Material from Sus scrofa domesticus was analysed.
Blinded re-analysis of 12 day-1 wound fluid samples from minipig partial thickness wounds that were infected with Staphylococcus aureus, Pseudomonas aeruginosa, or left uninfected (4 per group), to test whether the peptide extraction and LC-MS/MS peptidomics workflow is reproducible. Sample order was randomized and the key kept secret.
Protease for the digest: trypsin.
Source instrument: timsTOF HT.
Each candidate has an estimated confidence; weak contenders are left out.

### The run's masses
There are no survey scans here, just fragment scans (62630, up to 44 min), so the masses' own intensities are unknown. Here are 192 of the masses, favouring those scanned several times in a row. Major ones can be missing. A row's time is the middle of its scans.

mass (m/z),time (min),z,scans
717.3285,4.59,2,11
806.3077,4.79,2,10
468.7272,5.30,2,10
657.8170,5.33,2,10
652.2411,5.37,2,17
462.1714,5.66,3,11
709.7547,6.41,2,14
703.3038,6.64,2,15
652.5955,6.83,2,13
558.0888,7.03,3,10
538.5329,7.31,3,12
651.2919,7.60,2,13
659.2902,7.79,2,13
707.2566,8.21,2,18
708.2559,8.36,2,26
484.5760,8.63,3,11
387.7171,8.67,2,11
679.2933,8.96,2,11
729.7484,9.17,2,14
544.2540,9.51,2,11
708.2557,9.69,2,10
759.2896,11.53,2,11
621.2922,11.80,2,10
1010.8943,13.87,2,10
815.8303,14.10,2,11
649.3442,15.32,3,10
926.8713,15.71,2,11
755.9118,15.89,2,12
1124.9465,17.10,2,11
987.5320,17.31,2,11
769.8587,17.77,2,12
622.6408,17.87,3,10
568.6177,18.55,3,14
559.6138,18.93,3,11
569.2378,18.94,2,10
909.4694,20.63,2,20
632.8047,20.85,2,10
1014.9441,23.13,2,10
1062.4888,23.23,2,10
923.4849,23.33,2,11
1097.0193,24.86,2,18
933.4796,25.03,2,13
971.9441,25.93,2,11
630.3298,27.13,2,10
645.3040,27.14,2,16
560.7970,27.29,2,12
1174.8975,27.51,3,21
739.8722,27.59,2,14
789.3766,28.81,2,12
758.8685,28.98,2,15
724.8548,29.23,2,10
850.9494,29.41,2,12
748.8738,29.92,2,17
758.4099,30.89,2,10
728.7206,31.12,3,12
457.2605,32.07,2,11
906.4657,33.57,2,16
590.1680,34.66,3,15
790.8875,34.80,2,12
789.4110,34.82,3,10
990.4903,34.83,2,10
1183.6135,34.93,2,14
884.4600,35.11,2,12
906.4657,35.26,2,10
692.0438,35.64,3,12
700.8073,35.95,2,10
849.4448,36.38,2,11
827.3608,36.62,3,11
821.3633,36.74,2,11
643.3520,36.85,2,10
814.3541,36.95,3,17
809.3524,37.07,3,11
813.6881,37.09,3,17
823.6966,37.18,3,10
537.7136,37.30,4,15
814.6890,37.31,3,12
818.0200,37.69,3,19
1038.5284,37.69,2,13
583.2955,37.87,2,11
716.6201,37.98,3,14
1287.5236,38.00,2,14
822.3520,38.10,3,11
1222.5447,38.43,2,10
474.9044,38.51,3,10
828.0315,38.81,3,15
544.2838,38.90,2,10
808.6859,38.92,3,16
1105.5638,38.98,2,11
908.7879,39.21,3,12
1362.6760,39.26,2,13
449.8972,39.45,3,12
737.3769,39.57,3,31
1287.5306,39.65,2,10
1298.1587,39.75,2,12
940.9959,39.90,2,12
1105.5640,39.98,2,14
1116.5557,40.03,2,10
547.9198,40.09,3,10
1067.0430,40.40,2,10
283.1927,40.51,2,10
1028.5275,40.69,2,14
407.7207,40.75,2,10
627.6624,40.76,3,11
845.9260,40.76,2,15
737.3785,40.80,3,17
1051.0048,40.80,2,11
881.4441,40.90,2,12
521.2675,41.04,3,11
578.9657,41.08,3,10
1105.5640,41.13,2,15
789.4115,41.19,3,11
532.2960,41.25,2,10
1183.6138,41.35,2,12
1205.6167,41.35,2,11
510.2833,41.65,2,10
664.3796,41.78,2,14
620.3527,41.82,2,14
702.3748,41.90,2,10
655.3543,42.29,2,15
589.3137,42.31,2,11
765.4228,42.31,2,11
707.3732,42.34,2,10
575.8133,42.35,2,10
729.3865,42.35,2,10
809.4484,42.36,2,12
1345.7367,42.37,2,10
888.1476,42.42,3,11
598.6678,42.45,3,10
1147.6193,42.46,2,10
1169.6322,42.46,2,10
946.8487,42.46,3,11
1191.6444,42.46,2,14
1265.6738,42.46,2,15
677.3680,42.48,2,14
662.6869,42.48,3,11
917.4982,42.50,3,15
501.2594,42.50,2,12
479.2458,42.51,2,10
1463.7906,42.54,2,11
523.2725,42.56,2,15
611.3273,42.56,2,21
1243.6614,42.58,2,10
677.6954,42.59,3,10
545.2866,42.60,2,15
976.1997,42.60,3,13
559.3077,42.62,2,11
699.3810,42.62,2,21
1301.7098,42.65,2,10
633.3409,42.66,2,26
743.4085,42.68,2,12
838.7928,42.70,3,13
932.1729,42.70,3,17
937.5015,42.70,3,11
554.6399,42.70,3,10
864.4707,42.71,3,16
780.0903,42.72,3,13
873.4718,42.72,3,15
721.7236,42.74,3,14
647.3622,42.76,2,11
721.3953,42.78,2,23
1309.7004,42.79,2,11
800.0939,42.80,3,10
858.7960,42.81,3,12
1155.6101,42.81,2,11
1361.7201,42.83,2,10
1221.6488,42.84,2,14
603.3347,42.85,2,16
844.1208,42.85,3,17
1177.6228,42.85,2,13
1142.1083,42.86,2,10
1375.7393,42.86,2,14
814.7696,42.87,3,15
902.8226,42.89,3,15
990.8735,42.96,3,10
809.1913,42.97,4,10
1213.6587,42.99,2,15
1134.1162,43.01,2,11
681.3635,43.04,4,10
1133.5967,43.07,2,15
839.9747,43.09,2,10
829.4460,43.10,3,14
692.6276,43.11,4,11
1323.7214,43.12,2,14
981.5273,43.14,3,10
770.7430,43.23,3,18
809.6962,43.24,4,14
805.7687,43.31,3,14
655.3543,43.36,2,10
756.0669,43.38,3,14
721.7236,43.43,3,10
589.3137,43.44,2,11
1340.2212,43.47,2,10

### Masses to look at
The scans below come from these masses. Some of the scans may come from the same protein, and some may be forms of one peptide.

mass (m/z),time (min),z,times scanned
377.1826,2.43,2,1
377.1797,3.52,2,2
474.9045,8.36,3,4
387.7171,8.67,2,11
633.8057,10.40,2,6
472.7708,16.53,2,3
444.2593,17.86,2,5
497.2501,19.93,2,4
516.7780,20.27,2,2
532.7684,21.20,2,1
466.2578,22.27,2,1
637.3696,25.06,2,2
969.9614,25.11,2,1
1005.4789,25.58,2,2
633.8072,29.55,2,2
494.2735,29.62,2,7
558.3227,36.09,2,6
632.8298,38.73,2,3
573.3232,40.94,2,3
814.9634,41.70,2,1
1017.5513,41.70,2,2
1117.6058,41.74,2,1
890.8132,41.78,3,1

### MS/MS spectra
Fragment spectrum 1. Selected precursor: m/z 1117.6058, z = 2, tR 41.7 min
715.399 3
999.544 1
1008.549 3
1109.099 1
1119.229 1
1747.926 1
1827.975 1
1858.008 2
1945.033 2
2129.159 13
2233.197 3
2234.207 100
Sequences that fit:
* VADALTKAVGHLDDLPGALSALS: 0.60
Protein: Hemoglobin subunit alpha (HBA, P01965) (or a close relative), if the peptide is right
Annotation:
* 715.399 = y8
* 1858.008 = b19
* 1945.033 = b20
* 1008.549 = b21^2
* 2129.159 = b22
* 1747.926 = y18-17
* 999.544 = b21-18^2
* 1109.099 = precursor-17^2
* 2234.207 = precursor

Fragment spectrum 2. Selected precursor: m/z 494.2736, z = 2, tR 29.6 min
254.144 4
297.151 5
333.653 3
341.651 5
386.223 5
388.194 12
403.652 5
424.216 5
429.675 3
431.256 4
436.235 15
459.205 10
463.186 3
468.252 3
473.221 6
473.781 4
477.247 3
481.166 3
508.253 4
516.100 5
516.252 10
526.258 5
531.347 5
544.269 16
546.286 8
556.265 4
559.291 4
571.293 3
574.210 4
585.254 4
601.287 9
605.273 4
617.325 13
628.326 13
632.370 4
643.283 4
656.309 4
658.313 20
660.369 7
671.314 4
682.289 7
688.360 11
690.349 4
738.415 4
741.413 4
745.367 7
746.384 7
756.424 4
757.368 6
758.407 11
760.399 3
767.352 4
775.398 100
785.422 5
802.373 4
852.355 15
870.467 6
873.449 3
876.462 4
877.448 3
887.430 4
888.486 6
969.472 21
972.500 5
Sequences that fit:
* VLSAADKANV: 0.99
Protein: Hemoglobin subunit alpha (HBA, P01965) (or a close relative)
Annotation:
* 431.256 = y4
* 546.286 = y5
* 617.325 = y6
* 688.360 = y7
* 775.398 = y8
* 388.194 = y8^2
* 888.486 = y9
* 756.424 = b8
* 870.467 = b9
* 436.235 = y9-17^2
* 738.415 = b8-18

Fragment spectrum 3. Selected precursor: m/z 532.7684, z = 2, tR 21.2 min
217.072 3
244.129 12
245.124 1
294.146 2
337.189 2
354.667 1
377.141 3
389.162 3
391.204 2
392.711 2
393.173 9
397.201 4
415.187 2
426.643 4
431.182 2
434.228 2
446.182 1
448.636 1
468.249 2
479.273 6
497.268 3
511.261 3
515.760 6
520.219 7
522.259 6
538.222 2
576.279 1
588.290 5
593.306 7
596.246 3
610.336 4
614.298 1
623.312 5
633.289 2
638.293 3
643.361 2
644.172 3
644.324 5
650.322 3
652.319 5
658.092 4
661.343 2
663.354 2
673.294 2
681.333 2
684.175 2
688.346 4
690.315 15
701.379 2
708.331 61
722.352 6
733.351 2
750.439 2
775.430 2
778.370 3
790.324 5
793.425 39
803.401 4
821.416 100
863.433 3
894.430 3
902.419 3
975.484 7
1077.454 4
Sequences that fit:
* AVGHLDDLPGA: 0.98
Protein: Hemoglobin subunit alpha (HBA, P01965) (or a close relative)
Annotation:
* 244.129 = y3
* 894.430 = y9
* 593.306 = b6
* 708.331 = b7
* 354.667 = b7^2
* 821.416 = b8
* 975.484 = b10
* 690.315 = b7-18
* 803.401 = b8-18
* 793.425 = a8

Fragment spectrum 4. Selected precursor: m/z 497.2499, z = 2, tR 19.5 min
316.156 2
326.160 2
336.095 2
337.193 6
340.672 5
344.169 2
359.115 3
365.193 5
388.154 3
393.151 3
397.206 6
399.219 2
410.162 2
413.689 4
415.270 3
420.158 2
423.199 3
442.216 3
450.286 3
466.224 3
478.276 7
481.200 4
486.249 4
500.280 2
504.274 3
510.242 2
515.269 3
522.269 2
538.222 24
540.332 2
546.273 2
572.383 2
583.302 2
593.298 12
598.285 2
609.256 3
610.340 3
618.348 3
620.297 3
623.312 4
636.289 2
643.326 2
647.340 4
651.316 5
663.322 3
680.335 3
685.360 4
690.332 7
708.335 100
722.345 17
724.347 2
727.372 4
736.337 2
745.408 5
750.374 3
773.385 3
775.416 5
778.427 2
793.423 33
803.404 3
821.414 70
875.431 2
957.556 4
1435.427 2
Relative to scan 3, the neutral mass is about 71.04 Da lighter. The peaks in common include scan 3's b6, b7 and b8.
Sequences that fit:
* AVGHLDDLPG: 0.95
Protein: Hemoglobin subunit alpha (HBA, P01965) (or a close relative)
Annotation:
* 365.193 = b4
* 478.276 = b5
* 593.298 = b6
* 708.335 = b7
* 821.414 = b8
* 803.404 = b8-18
* 680.335 = a7
* 793.423 = a8
* 423.199 = GHLD internal
* 481.200 = HLDD internal

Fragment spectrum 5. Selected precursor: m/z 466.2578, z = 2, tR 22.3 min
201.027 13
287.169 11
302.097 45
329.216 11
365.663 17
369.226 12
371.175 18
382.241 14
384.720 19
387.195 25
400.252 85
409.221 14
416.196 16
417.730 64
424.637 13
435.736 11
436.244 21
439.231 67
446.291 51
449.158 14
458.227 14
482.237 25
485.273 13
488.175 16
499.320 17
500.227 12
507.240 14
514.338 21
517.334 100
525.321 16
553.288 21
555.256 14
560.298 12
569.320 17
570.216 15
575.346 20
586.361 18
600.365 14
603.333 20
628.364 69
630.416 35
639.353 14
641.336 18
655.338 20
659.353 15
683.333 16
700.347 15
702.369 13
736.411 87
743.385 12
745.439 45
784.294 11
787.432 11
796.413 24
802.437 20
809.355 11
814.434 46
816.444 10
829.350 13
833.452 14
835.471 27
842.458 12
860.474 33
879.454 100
Sequences that fit:
* ADDLASKIV: 0.99
Protein: Serpin domain-containing protein (LOC100156325, A0A287BH21)
Annotation:
* 446.291 = y4
* 517.334 = y5
* 630.416 = y6
* 745.439 = y7
* 860.474 = y8
* 302.097 = b3
* 814.434 = b8
* 499.320 = y5-18
* 842.458 = y8-18
* 683.333 = b7-18
* 796.413 = b8-18
* 287.169 = ASK internal
* 329.216 = SKI internal
* 400.252 = LASK internal

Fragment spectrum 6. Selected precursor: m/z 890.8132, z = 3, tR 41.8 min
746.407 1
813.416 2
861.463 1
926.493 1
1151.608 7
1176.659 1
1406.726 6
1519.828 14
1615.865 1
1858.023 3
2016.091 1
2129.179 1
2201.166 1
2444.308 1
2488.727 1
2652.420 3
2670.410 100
Sequences that fit:
* VADALTKAVGHLDDLPGALSALSDLHA: 0.90
Protein: Hemoglobin subunit alpha (HBA, P01965) (or a close relative)
Annotation:
* 813.416 = y8
* 926.493 = y9
* 1151.608 = y12
* 2201.166 = y22
* 1176.659 = b12
* 1406.726 = b14
* 1519.828 = b15
* 1858.023 = b19
* 2016.091 = b21
* 2129.179 = b22
* 2444.308 = b25
* 2670.410 = precursor

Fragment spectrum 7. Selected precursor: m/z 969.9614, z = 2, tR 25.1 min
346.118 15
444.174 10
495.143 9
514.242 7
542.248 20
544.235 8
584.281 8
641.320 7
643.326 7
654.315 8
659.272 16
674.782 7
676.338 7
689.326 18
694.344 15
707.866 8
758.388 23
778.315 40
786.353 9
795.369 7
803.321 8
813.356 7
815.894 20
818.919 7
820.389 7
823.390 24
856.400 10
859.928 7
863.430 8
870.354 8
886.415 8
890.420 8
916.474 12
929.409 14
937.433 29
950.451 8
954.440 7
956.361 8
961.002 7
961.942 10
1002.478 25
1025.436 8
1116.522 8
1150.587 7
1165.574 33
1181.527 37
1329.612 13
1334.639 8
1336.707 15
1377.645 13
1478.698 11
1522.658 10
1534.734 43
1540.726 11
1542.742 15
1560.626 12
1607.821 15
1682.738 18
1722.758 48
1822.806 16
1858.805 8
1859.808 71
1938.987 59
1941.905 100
Sequences that fit:
* GVPTGGPQENPM[Oxidation]PVTDEVV: 0.75
* GVPTGGPQENP[Oxidation]MPVTDEVV: 0.15
The peaks do not settle the modification site.
Protein: Cytochrome b-245 light chain (CYBA, A0A0B8RVY9)
Annotation, taking the likeliest candidate:
* 758.388 = y7
* 1002.478 = y9
* 1116.522 = y10
* 694.344 = b8
* 823.390 = b9
* 937.433 = b10
* 1181.527 = b12
* 1377.645 = b14
* 1478.698 = b15
* 1722.758 = b17
* 643.326 = y6-18
* 676.338 = b8-18
* 542.248 = PVTDE internal

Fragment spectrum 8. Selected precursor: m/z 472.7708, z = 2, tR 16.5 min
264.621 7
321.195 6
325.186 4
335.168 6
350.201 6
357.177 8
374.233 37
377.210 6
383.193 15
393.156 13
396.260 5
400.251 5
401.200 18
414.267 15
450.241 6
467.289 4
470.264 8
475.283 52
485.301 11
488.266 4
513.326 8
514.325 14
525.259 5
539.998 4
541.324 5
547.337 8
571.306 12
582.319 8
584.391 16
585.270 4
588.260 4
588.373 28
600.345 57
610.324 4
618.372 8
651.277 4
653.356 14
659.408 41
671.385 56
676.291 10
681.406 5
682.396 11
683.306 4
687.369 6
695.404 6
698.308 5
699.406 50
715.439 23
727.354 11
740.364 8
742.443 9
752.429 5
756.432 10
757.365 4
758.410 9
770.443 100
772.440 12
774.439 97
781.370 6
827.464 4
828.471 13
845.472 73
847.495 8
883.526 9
Sequences that fit:
* VADALTKAVG: 0.99
Protein: Hemoglobin subunit alpha (HBA, P01965) (or a close relative)
Annotation:
* 374.233 = y4
* 475.283 = y5
* 588.373 = y6
* 659.408 = y7
* 774.439 = y8
* 845.472 = y9
* 357.177 = b4
* 470.264 = b5
* 571.306 = b6
* 699.406 = b7
* 350.201 = b7^2
* 770.443 = b8
* 756.432 = y8-18
* 827.464 = y9-18
* 681.406 = b7-18
* 752.429 = b8-18
* 377.210 = b8-17^2
* 742.443 = a8
* 401.200 = DALT internal

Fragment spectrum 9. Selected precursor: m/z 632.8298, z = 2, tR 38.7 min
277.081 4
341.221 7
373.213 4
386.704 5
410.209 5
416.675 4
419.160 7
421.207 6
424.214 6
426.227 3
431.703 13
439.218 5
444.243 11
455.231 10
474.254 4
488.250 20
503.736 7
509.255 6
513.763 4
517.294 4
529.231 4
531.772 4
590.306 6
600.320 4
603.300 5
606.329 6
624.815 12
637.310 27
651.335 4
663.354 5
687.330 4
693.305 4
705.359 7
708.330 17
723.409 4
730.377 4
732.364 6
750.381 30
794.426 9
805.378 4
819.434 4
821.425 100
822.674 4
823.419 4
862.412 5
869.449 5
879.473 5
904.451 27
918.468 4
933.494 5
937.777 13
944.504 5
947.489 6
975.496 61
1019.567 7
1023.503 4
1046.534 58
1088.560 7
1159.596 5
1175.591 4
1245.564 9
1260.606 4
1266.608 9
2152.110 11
Against scan 3, this peptide measures about 200.12 Da heavier. Recurring here: that scan's b7, b8 and b10. Moved by the same mass: that scan's y3 to 444.243 (y5 here).
Sequences that fit:
* AVGHLDDLPGALS: 0.99
Protein: Hemoglobin subunit alpha (HBA, P01965) (or a close relative)
Annotation:
* 444.243 = y5
* 708.330 = b7
* 821.425 = b8
* 918.468 = b9
* 975.496 = b10
* 488.250 = b10^2
* 1046.534 = b11
* 1159.596 = b12
* 426.227 = y5-18
* 1175.591 = y12-18

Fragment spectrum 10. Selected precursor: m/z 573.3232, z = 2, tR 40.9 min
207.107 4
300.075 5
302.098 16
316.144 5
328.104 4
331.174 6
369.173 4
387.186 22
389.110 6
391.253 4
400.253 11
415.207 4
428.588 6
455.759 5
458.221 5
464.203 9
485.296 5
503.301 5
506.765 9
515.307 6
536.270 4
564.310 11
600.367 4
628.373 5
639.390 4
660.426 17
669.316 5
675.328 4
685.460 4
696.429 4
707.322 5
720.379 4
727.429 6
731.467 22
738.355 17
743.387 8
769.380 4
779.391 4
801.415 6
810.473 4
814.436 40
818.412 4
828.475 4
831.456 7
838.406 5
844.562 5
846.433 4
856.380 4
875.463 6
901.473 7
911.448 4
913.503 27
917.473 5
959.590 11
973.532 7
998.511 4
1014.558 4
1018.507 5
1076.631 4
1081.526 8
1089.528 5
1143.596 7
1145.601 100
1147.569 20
Relative to scan 5, the neutral mass is about 214.13 Da heavier. The peaks in common include that scan's b3 and b8. Moved by the same mass: scan 5's y4 to 660.426 (y6 here), y5 to 731.467 (y7 here), y6 to 844.562 (y8 here), y7 to 959.590 (y9 here).
Sequences that fit:
* ADDLASKIVTL: 0.99
Protein: Serpin domain-containing protein (LOC100156325, A0A287BH21)
Annotation:
* 660.426 = y6
* 731.467 = y7
* 844.562 = y8
* 959.590 = y9
* 302.098 = b3
* 814.436 = b8
* 913.503 = b9
* 1014.558 = b10
* 564.310 = precursor-18^2

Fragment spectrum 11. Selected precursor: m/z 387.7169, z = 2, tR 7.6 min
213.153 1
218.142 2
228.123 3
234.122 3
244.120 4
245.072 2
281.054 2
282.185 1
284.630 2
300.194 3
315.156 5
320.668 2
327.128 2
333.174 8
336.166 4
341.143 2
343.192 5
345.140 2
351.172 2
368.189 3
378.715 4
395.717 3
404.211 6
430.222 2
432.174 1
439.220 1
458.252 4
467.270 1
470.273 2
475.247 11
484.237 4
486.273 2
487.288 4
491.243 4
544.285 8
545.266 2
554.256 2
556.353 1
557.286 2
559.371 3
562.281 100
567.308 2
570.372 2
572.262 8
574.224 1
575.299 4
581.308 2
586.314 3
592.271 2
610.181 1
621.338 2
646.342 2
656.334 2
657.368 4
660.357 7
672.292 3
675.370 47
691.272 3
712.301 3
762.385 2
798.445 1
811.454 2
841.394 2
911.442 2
Compared with scan 2, this peptide measures about 213.11 Da lighter. Moved by the same mass: that scan's y5 to 333.174 (y3 here), y6 to 404.211 (y4 here), y7 to 475.247 (y5 here), y8 to 562.281 (y6 here), y9 to 675.370 (y7 here).
Sequences that fit:
* VLSAADKA: 0.99
Protein: Hemoglobin subunit alpha (HBA, P01965) (or a close relative)
Annotation:
* 333.174 = y3
* 404.211 = y4
* 475.247 = y5
* 562.281 = y6
* 675.370 = y7
* 300.194 = b3
* 557.286 = b6
* 343.192 = b7^2
* 545.266 = y6-17
* 657.368 = y7-18
* 282.185 = b3-18
* 378.715 = precursor-18^2
* 345.140 = SAAD internal

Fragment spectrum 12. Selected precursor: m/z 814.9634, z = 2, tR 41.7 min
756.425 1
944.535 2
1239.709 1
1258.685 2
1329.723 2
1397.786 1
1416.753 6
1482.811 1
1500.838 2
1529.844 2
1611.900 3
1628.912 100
Relative to scan 2, this peptide measures about 641.38 Da heavier. Recurring here: that scan's b8. Moved by the same mass: scan 2's y6 to 1258.685 (y12 here), y7 to 1329.723 (y13 here), y8 to 1416.753 (y14 here), y9 to 1529.844 (y15 here).
Sequences that fit:
* VLSAADKANVKAAWGK: 0.90
Protein: Hemoglobin subunit alpha (HBA, P01965) (or a close relative)
Annotation:
* 944.535 = y9
* 1258.685 = y12
* 1329.723 = y13
* 1416.753 = y14
* 1529.844 = y15
* 756.425 = b8
* 1239.709 = b13
* 1482.811 = b15
* 1628.912 = precursor

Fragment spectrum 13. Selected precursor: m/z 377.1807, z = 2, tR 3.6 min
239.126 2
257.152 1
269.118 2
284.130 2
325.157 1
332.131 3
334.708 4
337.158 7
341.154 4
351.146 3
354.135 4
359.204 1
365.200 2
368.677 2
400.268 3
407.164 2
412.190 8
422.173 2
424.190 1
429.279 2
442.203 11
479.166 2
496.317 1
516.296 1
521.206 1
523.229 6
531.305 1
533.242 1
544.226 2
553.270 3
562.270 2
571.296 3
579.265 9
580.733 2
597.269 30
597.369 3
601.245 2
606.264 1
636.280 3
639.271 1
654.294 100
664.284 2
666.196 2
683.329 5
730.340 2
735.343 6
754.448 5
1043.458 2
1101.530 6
Sequences that fit:
* VGGQAGAHG: 0.99
Protein: Hemoglobin subunit alpha (HBA, P01965) (or a close relative)
Annotation:
* 284.130 = y3
* 341.154 = y4
* 412.190 = y5
* 597.269 = y7
* 654.294 = y8
* 337.158 = AGAH internal

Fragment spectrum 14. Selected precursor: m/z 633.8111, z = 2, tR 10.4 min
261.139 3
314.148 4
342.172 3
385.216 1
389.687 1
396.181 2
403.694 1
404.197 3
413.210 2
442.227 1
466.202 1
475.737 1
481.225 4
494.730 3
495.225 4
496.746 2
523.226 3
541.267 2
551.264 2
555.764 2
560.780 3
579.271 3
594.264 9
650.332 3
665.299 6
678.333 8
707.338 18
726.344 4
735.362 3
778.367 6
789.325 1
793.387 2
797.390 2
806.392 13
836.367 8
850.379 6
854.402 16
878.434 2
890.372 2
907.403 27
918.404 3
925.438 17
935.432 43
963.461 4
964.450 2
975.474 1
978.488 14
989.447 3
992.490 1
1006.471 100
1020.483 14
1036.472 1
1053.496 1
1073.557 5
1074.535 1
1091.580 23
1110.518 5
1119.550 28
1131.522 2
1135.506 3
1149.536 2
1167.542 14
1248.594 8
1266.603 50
Against scan 13, this peptide measures about 513.26 Da heavier. Moved by the same mass: scan 13's y3 to 797.390 (y8 here), y4 to 854.402 (y9 here), y5 to 925.438 (y10 here), y7 to 1110.518 (y12 here), y8 to 1167.542 (y13 here).
Sequences that fit:
* VGGQAGAHGAEALE: 0.99
Protein: Hemoglobin subunit alpha (HBA, P01965) (or a close relative)
Annotation:
* 726.344 = y7
* 797.390 = y8
* 854.402 = y9
* 925.438 = y10
* 1053.496 = y11
* 1110.518 = y12
* 555.764 = y12^2
* 1167.542 = y13
* 342.172 = b4
* 413.210 = b5
* 541.267 = b7
* 678.333 = b8
* 735.362 = b9
* 806.392 = b10
* 403.694 = b10^2
* 935.432 = b11
* 1006.471 = b12
* 1119.550 = b13
* 1036.472 = y11-17
* 1149.536 = y13-18
* 918.404 = b11-17
* 989.447 = b12-17
* 494.730 = b12-18^2
* 495.225 = b12-17^2
* 1266.603 = precursor
* 314.148 = GGQA internal

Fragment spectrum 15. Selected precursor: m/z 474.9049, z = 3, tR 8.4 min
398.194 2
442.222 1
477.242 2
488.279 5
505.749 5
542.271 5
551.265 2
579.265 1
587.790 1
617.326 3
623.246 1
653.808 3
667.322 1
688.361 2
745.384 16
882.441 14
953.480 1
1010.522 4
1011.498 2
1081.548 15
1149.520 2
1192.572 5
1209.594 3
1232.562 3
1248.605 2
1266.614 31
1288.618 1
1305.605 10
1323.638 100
Against scan 14, this peptide measures about 156.09 Da heavier. Shifted by that mass: that scan's y7 to 882.441 (y8 here), y8 to 953.480 (y9 here), y11 to 1209.594 (y12 here), y12 to 1266.614 (y13 here), y13 to 1323.638 (y14 here).
Sequences that fit:
* VGGQAGAHGAEALER: 0.99
Protein: Hemoglobin subunit alpha (HBA, P01965) (or a close relative)
Annotation:
* 488.279 = y4
* 617.326 = y5
* 688.361 = y6
* 745.384 = y7
* 882.441 = y8
* 953.480 = y9
* 477.242 = y9^2
* 505.749 = y10^2
* 1081.548 = y11
* 1209.594 = y12
* 1266.614 = y13
* 1323.638 = y14
* 1248.605 = b14
* 1192.572 = y12-17
* 653.808 = y14-17^2

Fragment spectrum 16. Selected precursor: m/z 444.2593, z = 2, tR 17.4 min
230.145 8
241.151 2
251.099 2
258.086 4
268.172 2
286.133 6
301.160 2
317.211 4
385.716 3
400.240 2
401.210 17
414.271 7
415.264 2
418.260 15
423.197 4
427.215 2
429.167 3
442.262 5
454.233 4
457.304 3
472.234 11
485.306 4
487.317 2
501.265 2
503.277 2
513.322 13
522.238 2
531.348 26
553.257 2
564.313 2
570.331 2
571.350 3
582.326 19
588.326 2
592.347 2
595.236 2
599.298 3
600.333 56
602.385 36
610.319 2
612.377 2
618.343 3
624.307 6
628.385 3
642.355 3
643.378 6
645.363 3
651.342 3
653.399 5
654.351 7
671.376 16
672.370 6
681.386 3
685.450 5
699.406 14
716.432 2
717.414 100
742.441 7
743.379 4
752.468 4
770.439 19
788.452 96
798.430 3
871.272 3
Against scan 8, the neutral mass is about 57.02 Da lighter. Recurring here: that scan's b7 and b8. Moved by the same mass: that scan's y5 to 418.260 (y4 here), y6 to 531.348 (y5 here), y7 to 602.385 (y6 here), y8 to 717.414 (y7 here), y9 to 788.452 (y8 here).
Sequences that fit:
* VADALTKAV: 0.99
Protein: Hemoglobin subunit alpha (HBA, P01965) (or a close relative)
Annotation:
* 418.260 = y4
* 531.348 = y5
* 602.385 = y6
* 717.414 = y7
* 788.452 = y8
* 699.406 = b7
* 770.439 = b8
* 681.386 = b7-18
* 742.441 = a8
* 414.271 = ALTK internal

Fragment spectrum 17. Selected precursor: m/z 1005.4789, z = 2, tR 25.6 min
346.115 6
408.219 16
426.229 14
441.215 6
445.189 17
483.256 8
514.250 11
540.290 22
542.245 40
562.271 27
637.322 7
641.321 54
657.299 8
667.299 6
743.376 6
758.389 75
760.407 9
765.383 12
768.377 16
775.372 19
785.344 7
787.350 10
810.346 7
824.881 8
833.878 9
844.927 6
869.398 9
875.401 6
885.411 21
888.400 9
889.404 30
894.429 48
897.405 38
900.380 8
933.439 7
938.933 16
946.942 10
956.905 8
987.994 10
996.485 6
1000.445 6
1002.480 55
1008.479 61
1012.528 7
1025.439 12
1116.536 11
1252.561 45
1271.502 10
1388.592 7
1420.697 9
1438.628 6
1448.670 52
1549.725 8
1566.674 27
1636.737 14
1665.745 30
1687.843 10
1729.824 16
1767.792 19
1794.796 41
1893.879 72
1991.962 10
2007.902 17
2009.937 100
Sequences that fit:
* AGVPTGGPQENPM[Oxidation]PVTDEVV: 0.75
* AGVPTGGPQENP[Oxidation]MPVTDEVV: 0.10
The peaks do not settle the modification site.
Protein: Cytochrome b-245 light chain (CYBA, A0A0B8RVY9)
Annotation, taking the likeliest candidate:
* 562.271 = y5
* 758.389 = y7
* 1002.480 = y9
* 1116.536 = y10
* 426.229 = b5
* 483.256 = b6
* 637.322 = b8
* 765.383 = b9
* 894.429 = b10
* 1008.479 = b11
* 1252.561 = b13
* 1448.670 = b15
* 1549.725 = b16
* 408.219 = b5-18
* 996.485 = precursor-18^2
* 2009.937 = precursor
* 441.215 = PM[Oxidation]PV internal
* 445.189 = VTDE internal
* 542.245 = PVTDE internal

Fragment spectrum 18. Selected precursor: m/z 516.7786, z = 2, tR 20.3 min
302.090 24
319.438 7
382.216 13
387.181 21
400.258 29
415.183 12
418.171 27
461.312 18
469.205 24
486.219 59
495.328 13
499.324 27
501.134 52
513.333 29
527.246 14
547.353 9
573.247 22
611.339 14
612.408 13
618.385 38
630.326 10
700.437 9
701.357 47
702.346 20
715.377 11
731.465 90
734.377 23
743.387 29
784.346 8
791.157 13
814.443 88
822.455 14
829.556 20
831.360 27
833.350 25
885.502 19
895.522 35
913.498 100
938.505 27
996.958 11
Against scan 5, this peptide measures about 101.04 Da heavier. Recurring here: scan 5's b8. Moved by the same mass: scan 5's y5 to 618.385 (y6 here), y6 to 731.465 (y7 here).
Sequences that fit:
* ADDLASKIVT: 0.99
Protein: Serpin domain-containing protein (LOC100156325, A0A287BH21)
Annotation:
* 547.353 = y5
* 618.385 = y6
* 731.465 = y7
* 415.183 = b4
* 486.219 = b5
* 573.247 = b6
* 701.357 = b7
* 814.443 = b8
* 913.498 = b9
* 885.502 = a9
* 400.258 = LASK internal

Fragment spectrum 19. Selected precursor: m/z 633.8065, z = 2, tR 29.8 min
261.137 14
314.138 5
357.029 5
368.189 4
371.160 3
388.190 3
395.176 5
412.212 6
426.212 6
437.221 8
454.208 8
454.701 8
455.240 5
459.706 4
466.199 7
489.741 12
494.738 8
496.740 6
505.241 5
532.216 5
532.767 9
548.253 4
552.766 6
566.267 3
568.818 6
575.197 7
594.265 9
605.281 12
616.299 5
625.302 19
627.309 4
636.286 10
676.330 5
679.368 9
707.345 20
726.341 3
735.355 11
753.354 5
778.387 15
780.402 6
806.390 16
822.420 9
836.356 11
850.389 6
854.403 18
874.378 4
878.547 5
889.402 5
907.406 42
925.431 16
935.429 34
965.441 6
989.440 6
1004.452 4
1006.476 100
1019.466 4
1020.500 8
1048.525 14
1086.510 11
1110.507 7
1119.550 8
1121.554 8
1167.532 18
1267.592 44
The same precursor as scan 14, but 19 min later. The peaks in common include scan 14's b11, b12, b13, y7, y9, y10, y12 and y13.
Sequences that fit:
* VGGQAGAHGAEALE: 0.99
Protein: Hemoglobin subunit alpha (HBA, P01965) (or a close relative)
Annotation:
* 726.341 = y7
* 854.403 = y9
* 925.431 = y10
* 1110.507 = y12
* 1167.532 = y13
* 735.355 = b9
* 806.390 = b10
* 935.429 = b11
* 1006.476 = b12
* 1119.550 = b13
* 454.208 = y10-18^2
* 459.706 = b11-17^2
* 989.440 = b12-17
* 494.738 = b12-18^2
* 625.302 = precursor-17^2

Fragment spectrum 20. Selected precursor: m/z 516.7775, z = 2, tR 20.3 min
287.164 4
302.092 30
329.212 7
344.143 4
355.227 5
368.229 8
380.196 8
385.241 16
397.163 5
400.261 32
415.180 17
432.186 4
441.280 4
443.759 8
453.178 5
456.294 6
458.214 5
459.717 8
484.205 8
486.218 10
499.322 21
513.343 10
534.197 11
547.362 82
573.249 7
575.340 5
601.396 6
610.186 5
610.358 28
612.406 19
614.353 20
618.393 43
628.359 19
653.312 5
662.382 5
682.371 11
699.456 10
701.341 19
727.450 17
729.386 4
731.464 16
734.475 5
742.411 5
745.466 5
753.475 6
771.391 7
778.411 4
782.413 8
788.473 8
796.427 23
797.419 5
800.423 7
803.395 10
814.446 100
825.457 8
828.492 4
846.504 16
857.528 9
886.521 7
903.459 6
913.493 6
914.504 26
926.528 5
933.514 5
The same precursor as scan 18 and at about the same time. Recurring here: scan 18's b4, b5, b6, b7, b8, b9, y6 and y7.
Sequences that fit:
* ADDLASKIVT: 0.99
Protein: Serpin domain-containing protein (LOC100156325, A0A287BH21)
Annotation:
* 618.393 = y6
* 731.464 = y7
* 846.504 = y8
* 415.180 = b4
* 486.218 = b5
* 573.249 = b6
* 701.341 = b7
* 814.446 = b8
* 913.493 = b9
* 828.492 = y8-18
* 796.427 = b8-18
* 797.419 = b8-17
* 344.143 = DDL internal

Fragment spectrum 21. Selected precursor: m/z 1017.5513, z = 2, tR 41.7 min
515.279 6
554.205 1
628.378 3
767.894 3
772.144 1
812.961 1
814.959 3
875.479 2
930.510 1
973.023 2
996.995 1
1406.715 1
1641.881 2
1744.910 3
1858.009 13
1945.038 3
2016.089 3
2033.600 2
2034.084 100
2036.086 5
Compared with scan 6, the neutral mass is about 636.33 Da lighter. The peaks in common include that scan's b14 and b19. Moved by the same mass: that scan's y12 to 515.279 (y6 here).
Sequences that fit:
* VADALTKAVGHLDDLPGALSA: 0.90
Protein: Hemoglobin subunit alpha (HBA, P01965) (or a close relative)
Annotation:
* 515.279 = y6
* 628.378 = y7
* 1406.715 = b14
* 1744.910 = b18
* 1858.009 = b19
* 1945.038 = b20
* 973.023 = b20^2
* 2034.084 = precursor

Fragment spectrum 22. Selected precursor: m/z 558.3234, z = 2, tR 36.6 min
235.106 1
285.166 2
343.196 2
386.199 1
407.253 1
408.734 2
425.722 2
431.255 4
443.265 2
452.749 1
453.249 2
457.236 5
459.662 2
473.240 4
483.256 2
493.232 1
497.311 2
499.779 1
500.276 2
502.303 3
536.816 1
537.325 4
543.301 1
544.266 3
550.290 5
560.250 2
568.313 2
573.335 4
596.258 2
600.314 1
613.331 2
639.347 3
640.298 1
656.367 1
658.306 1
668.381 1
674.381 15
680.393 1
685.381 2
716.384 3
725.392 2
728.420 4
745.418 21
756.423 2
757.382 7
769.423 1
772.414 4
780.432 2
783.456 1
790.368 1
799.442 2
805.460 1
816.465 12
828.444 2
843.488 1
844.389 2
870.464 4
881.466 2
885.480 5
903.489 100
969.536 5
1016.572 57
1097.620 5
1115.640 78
Compared with scan 2, the neutral mass is about 128.10 Da heavier. Shared peaks include that scan's b8 and b9. Moved by the same mass: scan 2's y5 to 674.381 (y6 here), y6 to 745.418 (y7 here), y7 to 816.465 (y8 here), y8 to 903.489 (y9 here), y9 to 1016.572 (y10 here).
Sequences that fit:
* VLSAADKANVK: 0.99
Protein: Hemoglobin subunit alpha (HBA, P01965) (or a close relative)
Annotation:
* 431.255 = y4
* 674.381 = y6
* 745.418 = y7
* 816.465 = y8
* 408.734 = y8^2
* 903.489 = y9
* 1016.572 = y10
* 685.381 = b7
* 343.196 = b7^2
* 756.423 = b8
* 870.464 = b9
* 969.536 = b10
* 656.367 = y6-18
* 885.480 = y9-18
* 499.779 = y10-18^2
* 500.276 = y10-17^2
* 1115.640 = precursor
* 386.199 = AADK internal

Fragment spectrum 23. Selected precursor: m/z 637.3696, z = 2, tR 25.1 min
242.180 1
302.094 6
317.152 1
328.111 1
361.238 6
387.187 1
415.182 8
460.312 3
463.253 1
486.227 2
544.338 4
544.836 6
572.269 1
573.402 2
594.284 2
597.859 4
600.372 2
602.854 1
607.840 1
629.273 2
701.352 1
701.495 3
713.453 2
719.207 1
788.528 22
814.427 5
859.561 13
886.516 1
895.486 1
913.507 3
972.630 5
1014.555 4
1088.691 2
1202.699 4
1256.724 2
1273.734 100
Relative to scan 10, the neutral mass is about 128.09 Da heavier. Shared peaks include scan 10's b3, b8, b9 and b10. Shifted by that mass: scan 10's y6 to 788.528 (y7 here), y7 to 859.561 (y8 here).
Sequences that fit:
* ADDLASKIVTLK: 0.99
Protein: Serpin domain-containing protein (LOC100156325, A0A287BH21)
Annotation:
* 361.238 = y3
* 460.312 = y4
* 573.402 = y5
* 701.495 = y6
* 788.528 = y7
* 859.561 = y8
* 972.630 = y9
* 544.338 = y10^2
* 1202.699 = y11
* 302.094 = b3
* 415.182 = b4
* 486.227 = b5
* 701.352 = b7
* 814.427 = b8
* 913.507 = b9
* 1014.555 = b10
* 895.486 = b9-18
* 387.187 = a4
* 1273.734 = precursor

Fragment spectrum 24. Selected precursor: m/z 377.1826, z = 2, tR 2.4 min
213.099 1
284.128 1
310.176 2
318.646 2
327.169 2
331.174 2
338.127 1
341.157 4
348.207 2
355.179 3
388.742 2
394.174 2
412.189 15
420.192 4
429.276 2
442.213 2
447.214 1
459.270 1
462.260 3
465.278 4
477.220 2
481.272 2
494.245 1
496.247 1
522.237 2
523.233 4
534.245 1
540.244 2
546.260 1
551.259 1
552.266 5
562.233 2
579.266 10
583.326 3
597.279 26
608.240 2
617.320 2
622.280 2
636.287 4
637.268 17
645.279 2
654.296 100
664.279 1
The same precursor as scan 13. Recurring here: scan 13's y4, y5, y7 and y8.
Sequences that fit:
* VGGQAGAHG: 0.99
Protein: Hemoglobin subunit alpha (HBA, P01965) (or a close relative)
Annotation:
* 213.099 = y2
* 341.157 = y4
* 412.189 = y5
* 540.244 = y6
* 597.279 = y7
* 654.296 = y8
* 523.233 = y6-17
* 637.268 = y8-17

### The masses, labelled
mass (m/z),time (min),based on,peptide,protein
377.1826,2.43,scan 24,VGGQAGAHG,HBA (or a close relative)
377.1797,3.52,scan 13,VGGQAGAHG,HBA (or a close relative)
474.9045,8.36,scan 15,VGGQAGAHGAEALER,HBA (or a close relative)
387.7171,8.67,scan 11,VLSAADKA,HBA (or a close relative)
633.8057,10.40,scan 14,VGGQAGAHGAEALE,HBA (or a close relative)
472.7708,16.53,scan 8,VADALTKAVG,HBA (or a close relative)
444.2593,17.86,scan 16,VADALTKAV,HBA (or a close relative)
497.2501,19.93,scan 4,AVGHLDDLPG,HBA (or a close relative)
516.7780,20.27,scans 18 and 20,ADDLASKIVT,Serpin domain-containing protein (A0A287BH21)
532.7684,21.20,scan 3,AVGHLDDLPGA,HBA (or a close relative)
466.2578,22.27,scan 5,ADDLASKIV,Serpin domain-containing protein (A0A287BH21)
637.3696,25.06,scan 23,ADDLASKIVTLK,Serpin domain-containing protein (A0A287BH21)
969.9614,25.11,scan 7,GVPTGGPQENPM[Oxidation]PVTDEVV (site uncertain),CYBA
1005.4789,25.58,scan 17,AGVPTGGPQENPM[Oxidation]PVTDEVV (site uncertain),CYBA
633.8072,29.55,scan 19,VGGQAGAHGAEALE,HBA (or a close relative)
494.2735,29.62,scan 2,VLSAADKANV,HBA (or a close relative)
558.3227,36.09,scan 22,VLSAADKANVK,HBA (or a close relative)
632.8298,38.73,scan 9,AVGHLDDLPGALS,HBA (or a close relative)
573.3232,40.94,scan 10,ADDLASKIVTL,Serpin domain-containing protein (A0A287BH21)
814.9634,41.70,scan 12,VLSAADKANVKAAWGK,HBA (or a close relative)
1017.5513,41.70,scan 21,VADALTKAVGHLDDLPGALSA,HBA (or a close relative)
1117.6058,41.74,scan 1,VADALTKAVGHLDDLPGALSALS (uncertain),"HBA (or a close relative), if the peptide is right"
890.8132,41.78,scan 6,VADALTKAVGHLDDLPGALSALSDLHA,HBA (or a close relative)

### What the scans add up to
- Scans 2, 3, 4, 6, 8, 9, 11, 12, 13, 14, 15, 16, 19, 21, 22 and 24: 14 peptides of Hemoglobin subunit alpha (HBA, P01965). These scans cover residues 1-31 and 62-88 of its 141 residues. Scan 1 may belong here too.
- Scans 5, 10, 18, 20 and 23: 4 peptides of Serpin domain-containing protein (LOC100156325, A0A287BH21). These scans cover residues 78-89 of its 473 residues.
- Scans 7 and 17: 2 peptides of Cytochrome b-245 light chain (CYBA, A0A0B8RVY9). These scans cover residues 173-192 of its 192 residues.